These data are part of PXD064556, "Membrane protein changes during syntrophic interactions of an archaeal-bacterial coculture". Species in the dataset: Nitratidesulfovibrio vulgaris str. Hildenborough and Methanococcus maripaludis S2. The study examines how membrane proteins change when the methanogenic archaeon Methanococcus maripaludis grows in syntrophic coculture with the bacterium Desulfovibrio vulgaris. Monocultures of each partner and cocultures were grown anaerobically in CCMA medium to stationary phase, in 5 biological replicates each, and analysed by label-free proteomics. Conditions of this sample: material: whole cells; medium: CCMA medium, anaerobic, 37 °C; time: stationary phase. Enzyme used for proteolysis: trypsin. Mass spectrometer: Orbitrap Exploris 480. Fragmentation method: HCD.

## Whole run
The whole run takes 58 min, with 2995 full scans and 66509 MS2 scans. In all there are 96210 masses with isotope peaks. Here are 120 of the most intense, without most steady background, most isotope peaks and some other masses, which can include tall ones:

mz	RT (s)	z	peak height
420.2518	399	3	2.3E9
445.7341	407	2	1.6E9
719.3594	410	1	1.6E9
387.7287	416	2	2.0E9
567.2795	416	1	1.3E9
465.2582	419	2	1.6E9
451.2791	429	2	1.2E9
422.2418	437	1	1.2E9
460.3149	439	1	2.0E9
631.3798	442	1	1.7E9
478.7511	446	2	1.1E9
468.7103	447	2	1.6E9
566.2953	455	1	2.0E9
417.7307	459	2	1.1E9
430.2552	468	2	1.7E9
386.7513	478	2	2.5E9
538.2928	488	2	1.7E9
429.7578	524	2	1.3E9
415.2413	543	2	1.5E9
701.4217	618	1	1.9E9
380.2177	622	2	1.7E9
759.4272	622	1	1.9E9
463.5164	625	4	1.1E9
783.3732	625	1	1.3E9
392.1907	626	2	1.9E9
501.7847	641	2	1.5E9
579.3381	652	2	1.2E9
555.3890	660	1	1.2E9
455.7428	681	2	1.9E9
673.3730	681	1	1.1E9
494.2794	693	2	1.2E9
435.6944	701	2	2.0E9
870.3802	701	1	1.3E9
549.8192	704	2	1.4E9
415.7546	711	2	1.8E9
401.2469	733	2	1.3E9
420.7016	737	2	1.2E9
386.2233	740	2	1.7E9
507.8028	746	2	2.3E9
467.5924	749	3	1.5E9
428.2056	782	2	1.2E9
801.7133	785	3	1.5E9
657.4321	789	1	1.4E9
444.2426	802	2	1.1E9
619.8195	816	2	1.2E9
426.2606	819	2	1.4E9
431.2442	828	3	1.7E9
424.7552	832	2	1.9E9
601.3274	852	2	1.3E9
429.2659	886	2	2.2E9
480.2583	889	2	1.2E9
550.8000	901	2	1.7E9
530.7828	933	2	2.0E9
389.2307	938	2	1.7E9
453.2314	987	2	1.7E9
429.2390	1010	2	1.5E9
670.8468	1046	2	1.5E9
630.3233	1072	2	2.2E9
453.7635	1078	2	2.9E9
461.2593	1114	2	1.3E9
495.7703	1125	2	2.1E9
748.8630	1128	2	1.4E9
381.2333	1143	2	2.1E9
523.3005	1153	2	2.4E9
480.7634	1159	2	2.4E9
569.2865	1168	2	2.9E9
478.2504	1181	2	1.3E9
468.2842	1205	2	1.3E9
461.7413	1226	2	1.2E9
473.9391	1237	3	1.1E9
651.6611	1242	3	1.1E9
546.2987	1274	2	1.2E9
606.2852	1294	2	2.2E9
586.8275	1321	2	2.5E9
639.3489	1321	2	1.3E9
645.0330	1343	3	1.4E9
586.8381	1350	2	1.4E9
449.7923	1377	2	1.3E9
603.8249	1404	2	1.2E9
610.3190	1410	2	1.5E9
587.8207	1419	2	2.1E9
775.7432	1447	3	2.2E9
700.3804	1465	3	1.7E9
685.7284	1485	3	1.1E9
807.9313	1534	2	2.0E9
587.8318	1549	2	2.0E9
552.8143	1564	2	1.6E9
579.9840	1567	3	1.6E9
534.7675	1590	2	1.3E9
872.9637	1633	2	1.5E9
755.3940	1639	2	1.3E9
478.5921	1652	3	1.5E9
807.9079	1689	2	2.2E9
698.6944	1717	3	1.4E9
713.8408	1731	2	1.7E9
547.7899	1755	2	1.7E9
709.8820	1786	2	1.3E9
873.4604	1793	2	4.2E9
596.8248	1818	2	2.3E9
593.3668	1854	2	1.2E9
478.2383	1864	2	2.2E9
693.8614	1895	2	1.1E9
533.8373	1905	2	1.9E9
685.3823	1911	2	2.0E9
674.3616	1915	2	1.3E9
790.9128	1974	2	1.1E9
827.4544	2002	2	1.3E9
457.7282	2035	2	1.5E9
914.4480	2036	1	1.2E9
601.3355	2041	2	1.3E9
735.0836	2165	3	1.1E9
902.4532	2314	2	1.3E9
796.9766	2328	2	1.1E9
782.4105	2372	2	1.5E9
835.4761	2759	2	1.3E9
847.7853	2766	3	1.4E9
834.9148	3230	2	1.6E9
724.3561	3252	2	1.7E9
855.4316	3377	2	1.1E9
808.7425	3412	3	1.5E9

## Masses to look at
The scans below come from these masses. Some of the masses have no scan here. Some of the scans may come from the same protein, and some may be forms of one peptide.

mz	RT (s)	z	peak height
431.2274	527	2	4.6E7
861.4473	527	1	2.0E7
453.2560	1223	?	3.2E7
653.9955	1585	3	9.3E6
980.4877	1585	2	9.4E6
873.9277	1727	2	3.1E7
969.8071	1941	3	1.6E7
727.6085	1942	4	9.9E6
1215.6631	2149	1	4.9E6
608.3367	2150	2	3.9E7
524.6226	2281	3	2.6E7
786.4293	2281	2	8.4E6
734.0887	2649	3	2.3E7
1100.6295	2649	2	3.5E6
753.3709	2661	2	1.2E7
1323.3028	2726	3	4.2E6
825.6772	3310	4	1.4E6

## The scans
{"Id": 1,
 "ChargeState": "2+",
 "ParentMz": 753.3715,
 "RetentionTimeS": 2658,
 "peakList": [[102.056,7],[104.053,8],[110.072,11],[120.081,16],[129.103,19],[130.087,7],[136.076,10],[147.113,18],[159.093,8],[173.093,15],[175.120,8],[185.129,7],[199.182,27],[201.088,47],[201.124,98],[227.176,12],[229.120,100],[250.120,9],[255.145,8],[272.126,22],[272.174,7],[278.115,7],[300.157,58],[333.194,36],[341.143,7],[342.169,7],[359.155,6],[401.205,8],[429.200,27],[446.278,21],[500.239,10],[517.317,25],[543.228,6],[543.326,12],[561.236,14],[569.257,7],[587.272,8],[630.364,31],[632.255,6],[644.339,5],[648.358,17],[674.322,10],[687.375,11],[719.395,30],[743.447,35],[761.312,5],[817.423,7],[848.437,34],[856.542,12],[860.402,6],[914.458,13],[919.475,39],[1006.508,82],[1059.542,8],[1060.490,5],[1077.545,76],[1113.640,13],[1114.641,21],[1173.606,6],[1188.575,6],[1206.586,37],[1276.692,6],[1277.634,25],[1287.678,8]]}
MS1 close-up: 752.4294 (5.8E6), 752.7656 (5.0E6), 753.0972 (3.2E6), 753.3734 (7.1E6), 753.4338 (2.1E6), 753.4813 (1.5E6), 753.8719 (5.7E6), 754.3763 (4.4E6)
Peak identities: {"y1": 147.113, "y2": 333.194, "y3": 446.278, "y4": 517.317, "y5": 648.358, "y6": 719.395, "y7": 848.437, "y8": 919.475, "y9": 1006.508, "y10": 1077.545, "y11": 1206.586, "y12": 1277.634, "b2": 229.120, "b3": 300.157, "b4": 429.200, "b5": 500.239, "b6": 587.272, "y1-H2O": 129.103, "y1-NH3": 130.087, "y10-H2O": 1059.542, "y11-H2O": 1188.575, "b6-H2O": 569.257, "a2": 201.124, "a4": 401.205, "int AE-CO": 173.093, "int LA": 185.129, "int AE": 201.088, "int AEA": 272.126, "int AEAS": 359.155, "E immonium": 102.056, "M immonium": 104.053, "W immonium": 159.093}
Peptide matches:
1) DLAEASAEAMALWK - secure
Source protein: Malonyl CoA-acyl carrier protein transacylase (fabD, Q72CN4, Nitratidesulfovibrio vulgaris)

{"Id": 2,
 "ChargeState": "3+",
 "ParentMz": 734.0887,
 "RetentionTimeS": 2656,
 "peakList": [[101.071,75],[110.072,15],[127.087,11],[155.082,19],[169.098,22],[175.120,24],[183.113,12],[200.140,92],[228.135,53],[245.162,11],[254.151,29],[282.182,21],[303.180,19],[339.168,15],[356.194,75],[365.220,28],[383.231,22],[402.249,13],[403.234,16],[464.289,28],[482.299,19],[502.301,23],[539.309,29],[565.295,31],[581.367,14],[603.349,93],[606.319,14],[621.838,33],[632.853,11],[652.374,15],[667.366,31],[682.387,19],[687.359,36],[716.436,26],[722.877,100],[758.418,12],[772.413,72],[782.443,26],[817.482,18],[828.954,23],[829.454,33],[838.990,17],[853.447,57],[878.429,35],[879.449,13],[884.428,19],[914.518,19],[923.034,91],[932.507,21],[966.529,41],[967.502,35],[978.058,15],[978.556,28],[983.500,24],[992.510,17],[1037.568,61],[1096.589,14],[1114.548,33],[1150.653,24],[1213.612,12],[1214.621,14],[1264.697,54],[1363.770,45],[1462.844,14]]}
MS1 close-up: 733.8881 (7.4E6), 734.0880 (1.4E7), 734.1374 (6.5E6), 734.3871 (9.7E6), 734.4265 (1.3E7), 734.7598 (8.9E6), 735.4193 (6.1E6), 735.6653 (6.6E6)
Peak identities: {"y1": 175.120, "y3": 303.180, "y4": 402.249, "y5": 539.309, "y6": 667.366, "y7": 853.447, "y8": 966.529, "y9": 1037.568, "y10": 1150.653, "y11": 1264.697, "y11++": 632.853, "y12": 1363.770, "y12++": 682.387, "y13": 1462.844, "y14++": 782.443, "y15++": 838.990, "y17++": 923.034, "b2": 228.135, "b3": 356.194, "y17-NH3++": 914.518, "y18-H2O++": 978.058, "y18-NH3++": 978.556, "b3-NH3": 339.168, "a2": 200.140, "int PA": 169.098, "int PAL": 282.182, "int PALT": 383.231, "int PALTV": 482.299, "int LWQH": 565.295, "int PALTVV": 581.367, "Q immonium": 101.071, "H immonium": 110.072}
Peptide matches:
1) NLQPALTVVNLALWQHVAGR - secure
Source protein: Malonyl CoA-acyl carrier protein transacylase (fabD, Q72CN4, Nitratidesulfovibrio vulgaris)

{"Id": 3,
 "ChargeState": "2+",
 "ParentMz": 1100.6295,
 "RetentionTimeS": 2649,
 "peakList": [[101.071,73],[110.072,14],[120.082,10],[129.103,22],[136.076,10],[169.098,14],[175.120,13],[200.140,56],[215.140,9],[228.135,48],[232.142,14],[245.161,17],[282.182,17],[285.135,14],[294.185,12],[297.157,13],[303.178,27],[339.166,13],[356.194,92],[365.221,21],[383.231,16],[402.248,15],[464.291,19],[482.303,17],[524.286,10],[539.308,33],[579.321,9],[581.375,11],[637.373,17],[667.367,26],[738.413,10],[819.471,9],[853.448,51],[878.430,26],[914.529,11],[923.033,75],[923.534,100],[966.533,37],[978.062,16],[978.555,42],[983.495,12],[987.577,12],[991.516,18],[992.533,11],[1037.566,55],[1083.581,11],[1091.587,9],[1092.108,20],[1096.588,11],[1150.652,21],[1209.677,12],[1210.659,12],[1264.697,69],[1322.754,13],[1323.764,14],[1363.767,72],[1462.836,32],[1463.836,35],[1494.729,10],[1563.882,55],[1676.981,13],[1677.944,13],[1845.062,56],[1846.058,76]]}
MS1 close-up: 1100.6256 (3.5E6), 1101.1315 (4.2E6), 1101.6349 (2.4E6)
The same neutral mass as scan 2, at another charge and at about the same time. Recurring here: scan 2's y7, y8, y9, y10, y11, y12, y13 and y17++.
Peak identities: {"y1": 175.120, "y2": 232.142, "y3": 303.178, "y4": 402.248, "y5": 539.308, "y6": 667.367, "y7": 853.448, "y8": 966.533, "y9": 1037.566, "y10": 1150.652, "y11": 1264.697, "y12": 1363.767, "y13": 1462.836, "y14": 1563.882, "y15": 1676.981, "y17": 1845.062, "y17++": 923.033, "b2": 228.135, "b3": 356.194, "b5": 524.286, "b6": 637.373, "b7": 738.413, "y18-H2O++": 978.062, "y18-NH3++": 978.555, "b3-NH3": 339.166, "b8-H2O": 819.471, "a2": 200.140, "prec-NH3++": 1092.108, "int PA": 169.098, "int LT": 215.140, "int PAL": 282.182, "int QPA": 297.157, "int PALT": 383.231, "int PALTV": 482.303, "Q immonium": 101.071, "H immonium": 110.072, "y17++ iso1": 923.534, "y13 iso1": 1463.836, "y17 iso1": 1846.058}
Peptide matches:
1) NLQPALTVVNLALWQHVAGR - secure
Source protein: Malonyl CoA-acyl carrier protein transacylase (fabD, Q72CN4, Nitratidesulfovibrio vulgaris)

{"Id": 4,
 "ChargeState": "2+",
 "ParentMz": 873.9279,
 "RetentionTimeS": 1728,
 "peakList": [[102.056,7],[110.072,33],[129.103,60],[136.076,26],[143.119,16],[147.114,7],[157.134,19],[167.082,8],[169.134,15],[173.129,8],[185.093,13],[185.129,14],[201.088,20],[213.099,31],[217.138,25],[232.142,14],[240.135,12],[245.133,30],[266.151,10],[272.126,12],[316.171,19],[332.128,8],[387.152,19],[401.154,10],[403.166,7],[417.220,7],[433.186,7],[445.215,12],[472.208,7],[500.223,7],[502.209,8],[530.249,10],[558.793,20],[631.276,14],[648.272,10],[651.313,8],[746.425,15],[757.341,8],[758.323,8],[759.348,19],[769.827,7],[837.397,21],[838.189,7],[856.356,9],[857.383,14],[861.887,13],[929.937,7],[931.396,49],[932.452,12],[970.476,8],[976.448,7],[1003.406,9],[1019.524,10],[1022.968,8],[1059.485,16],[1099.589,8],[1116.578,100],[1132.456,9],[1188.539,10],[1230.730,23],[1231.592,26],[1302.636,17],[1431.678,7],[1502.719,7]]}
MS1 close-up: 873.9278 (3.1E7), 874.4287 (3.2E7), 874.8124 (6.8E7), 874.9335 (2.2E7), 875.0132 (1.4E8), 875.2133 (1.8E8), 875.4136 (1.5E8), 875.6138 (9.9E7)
Peak identities: {"y1": 147.114, "y8": 746.425, "y11": 1019.524, "y12": 1116.578, "y12++": 558.793, "y13": 1231.592, "y14": 1302.636, "y15": 1431.678, "y16": 1502.719, "b2": 245.133, "b3": 316.171, "b4": 445.215, "b6": 631.276, "y1-H2O": 129.103, "a2": 217.138, "a4": 417.220, "int AEA": 272.126, "int MAE": 332.128, "int AEAD": 387.152, "int MAEA": 403.166, "E immonium": 102.056}
Peptide matches:
1) LMAEADPSGEGGMAAVLK - probable
Source protein: Malonyl CoA-acyl carrier protein transacylase (fabD, Q72CN4, Nitratidesulfovibrio vulgaris)

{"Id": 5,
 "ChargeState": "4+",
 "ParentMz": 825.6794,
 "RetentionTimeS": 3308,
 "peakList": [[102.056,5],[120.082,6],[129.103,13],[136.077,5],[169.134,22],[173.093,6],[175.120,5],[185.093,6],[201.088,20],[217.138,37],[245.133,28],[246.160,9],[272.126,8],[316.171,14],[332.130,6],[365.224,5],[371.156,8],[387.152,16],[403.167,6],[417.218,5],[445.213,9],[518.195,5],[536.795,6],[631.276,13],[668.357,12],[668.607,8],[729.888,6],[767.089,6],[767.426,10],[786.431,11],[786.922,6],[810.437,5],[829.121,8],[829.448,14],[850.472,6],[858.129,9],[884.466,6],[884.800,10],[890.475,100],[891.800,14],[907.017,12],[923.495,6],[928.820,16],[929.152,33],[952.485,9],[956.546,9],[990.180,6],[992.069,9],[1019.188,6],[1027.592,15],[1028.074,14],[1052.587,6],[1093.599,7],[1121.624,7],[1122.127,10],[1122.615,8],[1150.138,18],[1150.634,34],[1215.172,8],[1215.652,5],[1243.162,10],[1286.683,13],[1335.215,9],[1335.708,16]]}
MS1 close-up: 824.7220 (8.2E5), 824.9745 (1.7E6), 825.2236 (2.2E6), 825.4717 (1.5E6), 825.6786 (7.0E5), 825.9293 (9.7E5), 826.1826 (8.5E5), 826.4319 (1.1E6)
Compared with scan 4, the neutral mass is about 1552.85 Da heavier. Recurring here: scan 4's b2, b3, b4 and b6. Shifted by that mass, divided by the ion's charge: scan 4's y12++ to 1335.215 (y26++ here).
Peak identities: {"y1": 175.120, "y2": 246.160, "y6++": 365.224, "y9++": 536.795, "y13++": 729.888, "y14++": 786.431, "y15++": 850.472, "y16++": 907.017, "y17++": 956.546, "y18++": 992.069, "y19++": 1027.592, "y21++": 1121.624, "y22++": 1150.138, "y22+++": 767.089, "y24++": 1243.162, "y24+++": 829.121, "y25++": 1286.683, "y25+++": 858.129, "y26++": 1335.215, "y26+++": 890.475, "y27+++": 928.820, "y28+++": 952.485, "y30+++": 1019.188, "b2": 245.133, "b3": 316.171, "b4": 445.213, "b6": 631.276, "a2": 217.138, "a4": 417.218, "int AE-CO": 173.093, "int PS": 185.093, "int AE": 201.088, "int AEA": 272.126, "int MAE": 332.130, "int ADPS": 371.156, "int AEAD": 387.152, "int MAEA": 403.167, "E immonium": 102.056, "y22+++ iso1": 767.426, "y24+++ iso1": 829.448, "y27+++ iso1": 929.152, "y21++ iso1": 1122.127, "y22++ iso1": 1150.634, "y26++ iso1": 1335.708}
Peptide matches:
1) LMAEADPSGEGGMAAVLKLSLADVEDVVREAR - secure
Source protein: Malonyl CoA-acyl carrier protein transacylase (fabD, Q72CN4, Nitratidesulfovibrio vulgaris)

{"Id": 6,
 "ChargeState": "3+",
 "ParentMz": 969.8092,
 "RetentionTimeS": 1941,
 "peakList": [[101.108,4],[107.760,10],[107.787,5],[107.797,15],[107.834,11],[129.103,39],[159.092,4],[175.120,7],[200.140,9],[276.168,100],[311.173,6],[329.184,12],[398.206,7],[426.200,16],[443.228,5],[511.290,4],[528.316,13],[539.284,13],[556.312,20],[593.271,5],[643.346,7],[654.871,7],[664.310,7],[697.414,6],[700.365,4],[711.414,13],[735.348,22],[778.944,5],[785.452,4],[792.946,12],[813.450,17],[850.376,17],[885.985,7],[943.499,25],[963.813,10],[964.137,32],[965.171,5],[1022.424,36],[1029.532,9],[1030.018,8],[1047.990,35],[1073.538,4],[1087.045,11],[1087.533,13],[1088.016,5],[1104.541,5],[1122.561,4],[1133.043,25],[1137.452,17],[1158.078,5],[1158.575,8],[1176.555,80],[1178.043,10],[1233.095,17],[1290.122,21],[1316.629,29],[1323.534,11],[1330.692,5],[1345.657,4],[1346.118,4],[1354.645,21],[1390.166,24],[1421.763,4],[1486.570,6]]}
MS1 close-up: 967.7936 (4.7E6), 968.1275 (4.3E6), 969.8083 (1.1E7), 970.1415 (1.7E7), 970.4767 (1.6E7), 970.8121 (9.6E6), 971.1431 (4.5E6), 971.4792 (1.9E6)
Peak identities: {"y1": 175.120, "y2": 276.168, "y5": 593.271, "y6": 664.310, "y7": 735.348, "y8": 850.376, "y10": 1022.424, "y11": 1137.452, "y12": 1323.534, "y18++": 1047.990, "y19++": 1104.541, "y20++": 1133.043, "y21++": 1176.555, "y22++": 1233.095, "y23++": 1290.122, "y24++": 1354.645, "y25++": 1390.166, "b2": 200.140, "b3": 329.184, "b4": 443.228, "b5": 556.312, "b6": 643.346, "b7": 700.365, "b8": 813.450, "b12++": 654.871, "b13++": 711.414, "b14++": 792.946, "b15++": 885.985, "b16++": 943.499, "b18++": 1029.532, "b19++": 1087.045, "b20++": 1122.561, "b21++": 1158.078, "b24++": 1316.629, "y24-NH3++": 1346.118, "b3-H2O": 311.173, "b4-NH3": 426.200, "b5-NH3": 539.284, "a1": 101.108, "a5": 528.316, "a8": 785.452, "prec-H2O+++": 963.813, "prec-NH3+++": 964.137, "W immonium": 159.092, "b21++ iso1": 1158.575}
Peptide matches:
1) KAENISGLPLREIYWDGDDAAMADTR - secure
Source protein: Malonyl CoA-acyl carrier protein transacylase (fabD, Q72CN4, Nitratidesulfovibrio vulgaris)

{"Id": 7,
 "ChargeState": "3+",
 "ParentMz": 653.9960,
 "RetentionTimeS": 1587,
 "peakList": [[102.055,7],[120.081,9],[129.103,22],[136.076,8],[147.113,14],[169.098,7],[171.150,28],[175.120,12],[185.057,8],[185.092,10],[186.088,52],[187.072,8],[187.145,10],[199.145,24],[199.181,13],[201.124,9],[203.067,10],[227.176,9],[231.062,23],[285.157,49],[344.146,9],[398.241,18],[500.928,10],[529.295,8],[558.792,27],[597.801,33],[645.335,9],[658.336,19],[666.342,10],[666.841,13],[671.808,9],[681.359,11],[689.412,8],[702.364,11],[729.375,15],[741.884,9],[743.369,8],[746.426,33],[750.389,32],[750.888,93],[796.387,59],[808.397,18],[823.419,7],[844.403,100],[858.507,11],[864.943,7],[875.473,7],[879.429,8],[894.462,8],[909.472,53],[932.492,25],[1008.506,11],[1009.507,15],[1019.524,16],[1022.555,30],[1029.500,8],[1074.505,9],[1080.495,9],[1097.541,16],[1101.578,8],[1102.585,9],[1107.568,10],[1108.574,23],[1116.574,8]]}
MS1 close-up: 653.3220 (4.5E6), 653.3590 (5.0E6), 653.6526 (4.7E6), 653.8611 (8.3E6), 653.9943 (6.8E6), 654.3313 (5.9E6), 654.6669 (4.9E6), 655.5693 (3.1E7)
Compared with scan 4, the neutral mass is about 213.12 Da heavier. Recurring here: that scan's y1, y8, y11, y12 and y12++. Moved by the same mass: scan 4's b3 to 529.295 (b5 here), b4 to 658.336 (b6 here), b6 to 844.403 (b8 here).
Peak identities: {"y1": 147.113, "y7": 689.412, "y8": 746.426, "y9": 875.473, "y10": 932.492, "y11": 1019.524, "y12": 1116.574, "y12++": 558.792, "b5": 529.295, "b6": 658.336, "b7": 729.375, "b8": 844.403, "y1-H2O": 129.103, "E immonium": 102.055}
Peptide matches:
1) GRLMAEADPSGEGGMAAVLK - secure
Source protein: Malonyl CoA-acyl carrier protein transacylase (fabD, Q72CN4, Nitratidesulfovibrio vulgaris)
Another precursor seems to contribute: VVVNATEIGFEK (2+), giving b2 199.145, y7 823.419, y8 894.462, y9 1008.506, y10 1107.568

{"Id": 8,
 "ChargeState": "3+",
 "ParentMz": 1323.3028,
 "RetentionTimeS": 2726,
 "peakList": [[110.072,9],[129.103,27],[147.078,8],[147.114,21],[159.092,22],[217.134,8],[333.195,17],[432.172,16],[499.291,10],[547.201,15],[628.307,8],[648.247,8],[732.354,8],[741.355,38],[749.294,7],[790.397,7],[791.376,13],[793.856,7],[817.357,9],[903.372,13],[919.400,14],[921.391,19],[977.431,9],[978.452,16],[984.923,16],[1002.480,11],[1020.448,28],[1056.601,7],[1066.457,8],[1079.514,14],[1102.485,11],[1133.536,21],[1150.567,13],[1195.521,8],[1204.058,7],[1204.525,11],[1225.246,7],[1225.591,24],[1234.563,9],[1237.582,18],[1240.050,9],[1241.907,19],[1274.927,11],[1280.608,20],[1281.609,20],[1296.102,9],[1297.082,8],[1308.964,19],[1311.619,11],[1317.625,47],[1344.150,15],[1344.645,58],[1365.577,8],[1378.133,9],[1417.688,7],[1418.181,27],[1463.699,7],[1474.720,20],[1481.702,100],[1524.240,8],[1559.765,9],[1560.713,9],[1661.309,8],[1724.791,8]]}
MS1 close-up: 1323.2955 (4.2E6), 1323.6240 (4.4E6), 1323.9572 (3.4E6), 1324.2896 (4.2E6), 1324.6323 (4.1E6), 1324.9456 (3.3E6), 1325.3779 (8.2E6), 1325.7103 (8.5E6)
Peak identities: {"y1": 147.114, "y2": 333.195, "y19++": 1002.480, "y25++": 1296.102, "y26++": 1344.645, "y27++": 1418.181, "y28++": 1474.720, "y29++": 1524.240, "y30++": 1559.765, "b3": 432.172, "b4": 547.201, "b5": 648.247, "b6": 749.294, "b8": 921.391, "b9": 1020.448, "b10": 1133.536, "b11": 1280.608, "b28++": 1481.702, "b30++": 1560.713, "y1-H2O": 129.103, "b8-H2O": 903.372, "prec-NH3+++": 1317.625, "H immonium": 110.072, "W immonium": 159.092, "b11 iso1": 1281.609}
Peptide matches:
1) MYHDTTTAVLFPGQGSQ(+0.98)EPGMGRDLAEASAEAMALWK - uncertain
2) MYHDTTTAVLFPGQ(+0.98)GSQEPGMGRDLAEASAEAMALWK - outside chance
The peaks do not settle the modification site.
Source protein: Malonyl CoA-acyl carrier protein transacylase (fabD, Q72CN4, Nitratidesulfovibrio vulgaris)

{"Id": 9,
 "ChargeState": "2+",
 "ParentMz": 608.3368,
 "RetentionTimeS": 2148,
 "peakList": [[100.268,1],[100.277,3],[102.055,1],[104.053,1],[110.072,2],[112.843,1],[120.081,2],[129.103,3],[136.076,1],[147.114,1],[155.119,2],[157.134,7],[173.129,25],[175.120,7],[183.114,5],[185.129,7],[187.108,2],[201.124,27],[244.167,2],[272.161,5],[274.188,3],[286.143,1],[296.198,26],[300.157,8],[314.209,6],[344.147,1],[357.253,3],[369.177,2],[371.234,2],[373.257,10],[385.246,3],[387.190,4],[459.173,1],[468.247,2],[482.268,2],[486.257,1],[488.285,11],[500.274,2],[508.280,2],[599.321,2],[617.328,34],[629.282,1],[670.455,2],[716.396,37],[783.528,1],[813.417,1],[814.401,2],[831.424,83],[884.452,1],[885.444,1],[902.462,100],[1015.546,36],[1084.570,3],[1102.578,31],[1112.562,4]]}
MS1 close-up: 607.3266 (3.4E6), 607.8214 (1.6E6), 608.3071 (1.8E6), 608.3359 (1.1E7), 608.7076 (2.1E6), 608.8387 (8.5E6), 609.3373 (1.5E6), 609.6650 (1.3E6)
Peak identities: {"y1": 175.120, "y2": 274.188, "y3": 373.257, "y4": 488.285, "y5": 617.328, "y6": 716.396, "y7": 831.424, "y8": 902.462, "y9": 1015.546, "y9++": 508.280, "y10": 1102.578, "b2": 201.124, "b3": 314.209, "b4": 385.246, "b5": 500.274, "y7-H2O": 813.417, "y7-NH3": 814.401, "y8-H2O": 884.452, "y10-H2O": 1084.570, "b2-H2O": 183.114, "b3-H2O": 296.198, "b5-H2O": 482.268, "a2": 173.129, "a4": 357.253, "int LA-CO": 157.134, "int LA": 185.129, "int SLA": 272.161, "int ADV": 286.143, "int LAD": 300.157, "int DVE": 344.147, "int SLAD": 387.190, "int DVED": 459.173, "E immonium": 102.055}
Peptide matches:
1) LSLADVEDVVR - secure
Source protein: Malonyl CoA-acyl carrier protein transacylase (fabD, Q72CN4, Nitratidesulfovibrio vulgaris)

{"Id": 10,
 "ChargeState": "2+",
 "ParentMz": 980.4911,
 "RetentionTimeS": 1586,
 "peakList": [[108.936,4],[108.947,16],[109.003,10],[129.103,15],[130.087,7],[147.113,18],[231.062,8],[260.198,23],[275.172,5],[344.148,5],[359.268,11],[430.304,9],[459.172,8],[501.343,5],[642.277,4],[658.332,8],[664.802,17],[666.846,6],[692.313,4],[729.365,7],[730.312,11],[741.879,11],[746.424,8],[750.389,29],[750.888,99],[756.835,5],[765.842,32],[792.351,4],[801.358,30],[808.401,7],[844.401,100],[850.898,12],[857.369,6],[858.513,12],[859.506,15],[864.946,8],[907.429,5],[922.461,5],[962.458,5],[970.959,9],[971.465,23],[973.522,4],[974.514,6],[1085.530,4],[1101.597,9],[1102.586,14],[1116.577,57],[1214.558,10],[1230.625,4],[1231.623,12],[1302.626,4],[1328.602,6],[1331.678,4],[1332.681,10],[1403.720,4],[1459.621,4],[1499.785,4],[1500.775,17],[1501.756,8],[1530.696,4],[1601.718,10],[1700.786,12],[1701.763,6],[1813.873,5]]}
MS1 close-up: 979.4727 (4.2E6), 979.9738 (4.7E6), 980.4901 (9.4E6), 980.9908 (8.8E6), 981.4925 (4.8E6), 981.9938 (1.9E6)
Same neutral mass as scan 7, at another charge and at about the same time. Recurring here: scan 7's b6, b7, b8, y1, y8 and y12.
Peak identities: {"y1": 147.113, "y2": 260.198, "y3": 359.268, "y4": 430.304, "y5": 501.343, "y8": 746.424, "y12": 1116.577, "y13": 1231.623, "y14": 1302.626, "b6": 658.332, "b7": 729.365, "b8": 844.401, "b12": 1214.558, "b14": 1328.602, "b14++": 664.802, "b15": 1459.621, "b15++": 730.312, "b16": 1530.696, "b16++": 765.842, "b17": 1601.718, "b17++": 801.358, "b18": 1700.786, "b18++": 850.898, "b19": 1813.873, "b19++": 907.429, "y1-H2O": 129.103, "y1-NH3": 130.087, "b16-H2O++": 756.835, "b17-H2O++": 792.351, "prec-H2O++": 971.465}
Peptide matches:
1) GRLMAEADPSGEGGMAAVLK - secure
Source protein: Malonyl CoA-acyl carrier protein transacylase (fabD, Q72CN4, Nitratidesulfovibrio vulgaris)

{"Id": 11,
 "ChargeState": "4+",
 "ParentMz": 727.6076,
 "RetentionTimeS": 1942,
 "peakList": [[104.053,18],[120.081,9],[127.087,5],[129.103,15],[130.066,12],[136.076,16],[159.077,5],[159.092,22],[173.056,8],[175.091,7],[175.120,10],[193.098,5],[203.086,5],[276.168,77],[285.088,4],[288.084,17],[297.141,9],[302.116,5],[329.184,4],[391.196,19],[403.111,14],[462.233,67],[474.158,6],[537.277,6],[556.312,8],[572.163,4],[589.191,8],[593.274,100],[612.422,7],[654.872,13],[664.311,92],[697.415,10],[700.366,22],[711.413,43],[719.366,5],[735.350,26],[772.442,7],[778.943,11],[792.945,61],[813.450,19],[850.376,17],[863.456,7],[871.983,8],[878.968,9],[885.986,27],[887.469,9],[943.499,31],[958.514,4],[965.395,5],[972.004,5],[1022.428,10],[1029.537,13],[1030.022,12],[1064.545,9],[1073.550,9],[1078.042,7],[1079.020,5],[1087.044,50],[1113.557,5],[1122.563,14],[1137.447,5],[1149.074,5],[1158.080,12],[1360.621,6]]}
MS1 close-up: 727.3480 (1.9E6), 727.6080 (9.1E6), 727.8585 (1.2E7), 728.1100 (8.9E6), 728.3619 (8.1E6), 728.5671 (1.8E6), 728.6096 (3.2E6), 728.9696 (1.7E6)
The same neutral mass as scan 6, at another charge and at about the same time. The peaks in common include scan 6's y1, y2, y5, y6, y7, y8, y10 and y11.
Peak identities: {"y1": 175.120, "y2": 276.168, "y3": 391.196, "y4": 462.233, "y5": 593.274, "y5++": 297.141, "y6": 664.311, "y7": 735.350, "y8": 850.376, "y10": 1022.428, "y11": 1137.447, "b3": 329.184, "b5": 556.312, "b7": 700.366, "b8": 813.450, "b12++": 654.872, "b13++": 711.413, "b14++": 792.945, "b15++": 885.986, "b16++": 943.499, "b17++": 972.004, "b19++": 1087.044, "b20++": 1122.563, "b21++": 1158.080, "b20-H2O++": 1113.557, "b21-H2O++": 1149.074, "int DG": 173.056, "int AM-CO": 175.091, "int AM": 203.086, "int DGD": 288.084, "int WD": 302.116, "int DGDD": 403.111, "int PLREIY": 772.442, "M immonium": 104.053, "Y immonium": 136.076, "W immonium": 159.092}
Peptide matches:
1) KAENISGLPLREIYWDGDDAAMADTR - secure
Source protein: Malonyl CoA-acyl carrier protein transacylase (fabD, Q72CN4, Nitratidesulfovibrio vulgaris)

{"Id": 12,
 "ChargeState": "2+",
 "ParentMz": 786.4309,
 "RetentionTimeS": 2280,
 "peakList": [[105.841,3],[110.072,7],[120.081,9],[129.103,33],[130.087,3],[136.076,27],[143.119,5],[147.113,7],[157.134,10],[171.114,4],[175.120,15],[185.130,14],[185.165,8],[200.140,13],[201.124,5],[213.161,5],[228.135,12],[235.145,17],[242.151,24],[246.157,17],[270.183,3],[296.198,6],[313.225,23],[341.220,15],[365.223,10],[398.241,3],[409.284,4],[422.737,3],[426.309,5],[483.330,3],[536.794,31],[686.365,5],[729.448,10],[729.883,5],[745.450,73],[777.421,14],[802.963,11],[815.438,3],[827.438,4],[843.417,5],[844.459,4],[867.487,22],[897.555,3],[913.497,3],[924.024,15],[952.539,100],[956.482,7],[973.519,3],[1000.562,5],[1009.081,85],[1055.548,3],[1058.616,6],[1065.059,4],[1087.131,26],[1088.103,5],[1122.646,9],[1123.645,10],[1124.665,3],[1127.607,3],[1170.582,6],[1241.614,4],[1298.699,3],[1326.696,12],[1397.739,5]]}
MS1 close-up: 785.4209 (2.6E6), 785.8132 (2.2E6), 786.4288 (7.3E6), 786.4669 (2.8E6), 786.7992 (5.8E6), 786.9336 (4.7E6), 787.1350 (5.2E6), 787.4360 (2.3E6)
Relative to scan 9, the neutral mass is about 356.19 Da heavier. The peaks in common include that scan's b2 and y1. Shifted by that mass, divided by the ion's charge: scan 9's y3 to 729.448 (y6 here), y4 to 844.459 (y7 here), y5 to 973.519 (y8 here), y9++ to 686.365 (y12++ here).
Peak identities: {"y1": 175.120, "y2": 246.157, "y6": 729.448, "y7": 844.459, "y7++": 422.737, "y8": 973.519, "y9++": 536.794, "y12++": 686.365, "y13++": 729.883, "b2": 201.124, "b8": 843.417, "b12": 1326.696, "b13": 1397.739, "y7-NH3": 827.438, "y8-NH3": 956.482, "y9-NH3": 1055.548, "y10-NH3": 1170.582, "y11-NH3": 1241.614, "b3-H2O": 296.198, "a12": 1298.699, "prec-H2O++": 777.421}
Peptide matches:
1) LSLADVEDVVREAR - secure
Source protein: Malonyl CoA-acyl carrier protein transacylase (fabD, Q72CN4, Nitratidesulfovibrio vulgaris)
Another precursor seems to contribute: LAGVLGIEDPLRPEAPAVVTALR (3+), giving b2 185.130, b3 242.151, b4 341.220, y9 897.555, y11 1123.645

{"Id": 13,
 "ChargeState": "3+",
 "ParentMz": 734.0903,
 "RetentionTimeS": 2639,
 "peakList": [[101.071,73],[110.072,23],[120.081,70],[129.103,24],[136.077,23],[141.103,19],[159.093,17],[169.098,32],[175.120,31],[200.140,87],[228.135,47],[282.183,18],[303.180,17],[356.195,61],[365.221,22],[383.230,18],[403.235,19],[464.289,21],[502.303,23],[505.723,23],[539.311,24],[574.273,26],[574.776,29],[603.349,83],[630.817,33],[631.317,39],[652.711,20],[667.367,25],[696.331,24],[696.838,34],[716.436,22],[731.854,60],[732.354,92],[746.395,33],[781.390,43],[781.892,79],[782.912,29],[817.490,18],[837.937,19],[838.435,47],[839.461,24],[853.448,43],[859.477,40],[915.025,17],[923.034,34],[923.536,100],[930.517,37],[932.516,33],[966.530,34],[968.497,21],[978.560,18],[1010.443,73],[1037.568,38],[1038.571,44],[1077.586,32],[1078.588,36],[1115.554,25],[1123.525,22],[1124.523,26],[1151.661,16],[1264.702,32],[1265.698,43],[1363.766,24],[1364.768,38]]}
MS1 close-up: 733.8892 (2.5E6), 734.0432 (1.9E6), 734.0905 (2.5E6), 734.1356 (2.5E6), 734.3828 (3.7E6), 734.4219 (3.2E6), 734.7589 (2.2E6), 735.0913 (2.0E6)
Same neutral mass as scan 3, at another charge and at about the same time. Shared peaks include that scan's y5, y6, y7, y8, y9, y11, y12 and y17++.
Peak identities: {"y1": 175.120, "y3": 303.180, "y5": 539.311, "y6": 667.367, "y7": 853.448, "y8": 966.530, "y9": 1037.568, "y11": 1264.702, "y12": 1363.766, "y17++": 923.034, "b2": 228.135, "b3": 356.195, "a2": 200.140, "int PAL": 282.183, "int PALT": 383.230, "Q immonium": 101.071, "H immonium": 110.072, "W immonium": 159.093, "y9 iso1": 1038.571, "y11 iso1": 1265.698, "y12 iso1": 1364.768}
Peptide matches:
1) NLQPALTVVNLALWQHVAGR - secure
Source protein: Malonyl CoA-acyl carrier protein transacylase (fabD, Q72CN4, Nitratidesulfovibrio vulgaris)
Another precursor seems to contribute: LGWSHGDQEIFALEELVEK (3+), giving y6 746.395, y7 859.477, y8 930.517, b9 1010.443, y9 1077.586, b10 1123.525

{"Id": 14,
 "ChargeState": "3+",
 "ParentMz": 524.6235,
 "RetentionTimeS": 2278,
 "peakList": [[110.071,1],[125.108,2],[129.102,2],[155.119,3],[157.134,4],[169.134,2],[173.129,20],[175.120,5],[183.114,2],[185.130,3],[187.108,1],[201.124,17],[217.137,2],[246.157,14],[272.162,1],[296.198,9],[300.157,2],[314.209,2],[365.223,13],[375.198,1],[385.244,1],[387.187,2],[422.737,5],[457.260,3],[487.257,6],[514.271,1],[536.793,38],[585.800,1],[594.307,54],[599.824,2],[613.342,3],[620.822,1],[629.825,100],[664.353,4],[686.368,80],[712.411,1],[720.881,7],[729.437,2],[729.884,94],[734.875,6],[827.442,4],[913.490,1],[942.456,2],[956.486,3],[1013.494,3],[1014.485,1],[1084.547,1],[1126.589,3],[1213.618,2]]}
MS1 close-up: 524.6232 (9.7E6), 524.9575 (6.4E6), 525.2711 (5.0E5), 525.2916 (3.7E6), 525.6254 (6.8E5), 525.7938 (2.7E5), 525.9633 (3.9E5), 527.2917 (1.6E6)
Same neutral mass as scan 12, in a different charge state and at about the same time. Recurring here: that scan's b2, y1, y2, y6, y7++, y9++, y12++ and y13++.
Peak identities: {"y1": 175.120, "y2": 246.157, "y3": 375.198, "y6": 729.437, "y6++": 365.223, "y7++": 422.737, "y8++": 487.257, "y9++": 536.793, "y10++": 594.307, "y11++": 629.825, "y12++": 686.368, "y13++": 729.884, "b2": 201.124, "b3": 314.209, "b4": 385.244, "y4-NH3": 514.271, "y5-NH3": 613.342, "y6-NH3": 712.411, "y7-NH3": 827.442, "y8-NH3": 956.486, "y11-H2O++": 620.822, "y13-H2O++": 720.881, "b2-H2O": 183.114, "b3-H2O": 296.198, "a2": 173.129, "int LA-CO": 157.134, "int LA": 185.130, "int SLA": 272.162, "int LAD": 300.157, "int SLAD": 387.187}
Peptide matches:
1) LSLADVEDVVREAR - secure
Source protein: Malonyl CoA-acyl carrier protein transacylase (fabD, Q72CN4, Nitratidesulfovibrio vulgaris)

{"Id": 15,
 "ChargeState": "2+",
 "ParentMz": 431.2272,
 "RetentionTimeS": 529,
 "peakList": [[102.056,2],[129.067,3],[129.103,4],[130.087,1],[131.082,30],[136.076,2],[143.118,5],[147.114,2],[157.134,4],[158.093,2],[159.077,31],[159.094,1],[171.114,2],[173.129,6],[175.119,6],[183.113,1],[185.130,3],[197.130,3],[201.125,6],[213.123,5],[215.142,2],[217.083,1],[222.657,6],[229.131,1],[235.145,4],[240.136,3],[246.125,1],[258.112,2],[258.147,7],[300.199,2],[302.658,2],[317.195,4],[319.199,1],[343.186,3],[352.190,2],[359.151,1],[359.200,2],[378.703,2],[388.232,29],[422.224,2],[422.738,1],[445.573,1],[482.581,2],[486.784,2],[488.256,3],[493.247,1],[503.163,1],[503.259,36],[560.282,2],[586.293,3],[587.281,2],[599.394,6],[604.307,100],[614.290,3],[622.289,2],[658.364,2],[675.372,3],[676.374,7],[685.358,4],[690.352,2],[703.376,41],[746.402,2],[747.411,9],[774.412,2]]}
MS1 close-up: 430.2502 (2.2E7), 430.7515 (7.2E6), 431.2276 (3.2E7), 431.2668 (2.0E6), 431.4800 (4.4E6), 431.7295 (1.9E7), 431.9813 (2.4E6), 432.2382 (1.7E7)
Peak identities: {"y1": 175.119, "y3": 317.195, "y4": 388.232, "y5": 503.259, "y6": 604.307, "y6++": 302.658, "y7": 703.376, "y7++": 352.190, "y8": 774.412, "b2": 159.077, "b3": 258.147, "y1-NH3": 158.093, "y2-NH3": 229.131, "y6-H2O": 586.293, "y6-NH3": 587.281, "y7-H2O++": 343.186, "y8-H2O++": 378.703, "b3-H2O": 240.136, "a2": 131.082, "prec-H2O++": 422.224, "int AV-CO": 143.118, "int AV": 171.114, "int VT-CO": 173.129, "int VT-H2O": 183.113, "int VT": 201.125, "int TD": 217.083, "int DAA": 258.112}
Peptide matches:
1) SAVTDAAAR - secure
Source protein: Malonyl CoA-acyl carrier protein transacylase (fabD, Q72CN4, Nitratidesulfovibrio vulgaris)

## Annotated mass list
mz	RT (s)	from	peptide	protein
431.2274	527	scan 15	SAVTDAAAR	fabD
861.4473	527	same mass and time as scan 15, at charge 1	SAVTDAAAR	fabD
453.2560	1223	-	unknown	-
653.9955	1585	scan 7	GRLMAEADPSGEGGMAAVLK	fabD
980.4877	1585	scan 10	GRLMAEADPSGEGGMAAVLK	fabD
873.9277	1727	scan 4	LMAEADPSGEGGMAAVLK	fabD
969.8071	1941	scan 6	KAENISGLPLREIYWDGDDAAMADTR	fabD
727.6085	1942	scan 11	KAENISGLPLREIYWDGDDAAMADTR	fabD
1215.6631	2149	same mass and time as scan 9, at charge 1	LSLADVEDVVR	fabD
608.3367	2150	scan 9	LSLADVEDVVR	fabD
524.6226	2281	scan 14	LSLADVEDVVREAR	fabD
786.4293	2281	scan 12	LSLADVEDVVREAR	fabD
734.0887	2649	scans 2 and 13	NLQPALTVVNLALWQHVAGR	fabD
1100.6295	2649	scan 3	NLQPALTVVNLALWQHVAGR	fabD
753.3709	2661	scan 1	DLAEASAEAMALWK	fabD
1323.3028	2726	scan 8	MYHDTTTAVLFPGQGSQ(+0.98)EPGMGRDLAEASAEAMALWK (site uncertain)	fabD
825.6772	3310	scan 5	LMAEADPSGEGGMAAVLKLSLADVEDVVREAR	fabD

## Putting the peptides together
- Scans 1, 2, 3, 4, 5, 6, 7, 8, 9, 10, 11, 12, 13, 14 and 15: 10 peptides of Malonyl CoA-acyl carrier protein transacylase (fabD, Q72CN4, Nitratidesulfovibrio vulgaris). These scans cover residues 1-83, 119-152 and 177-185 of its 317 residues.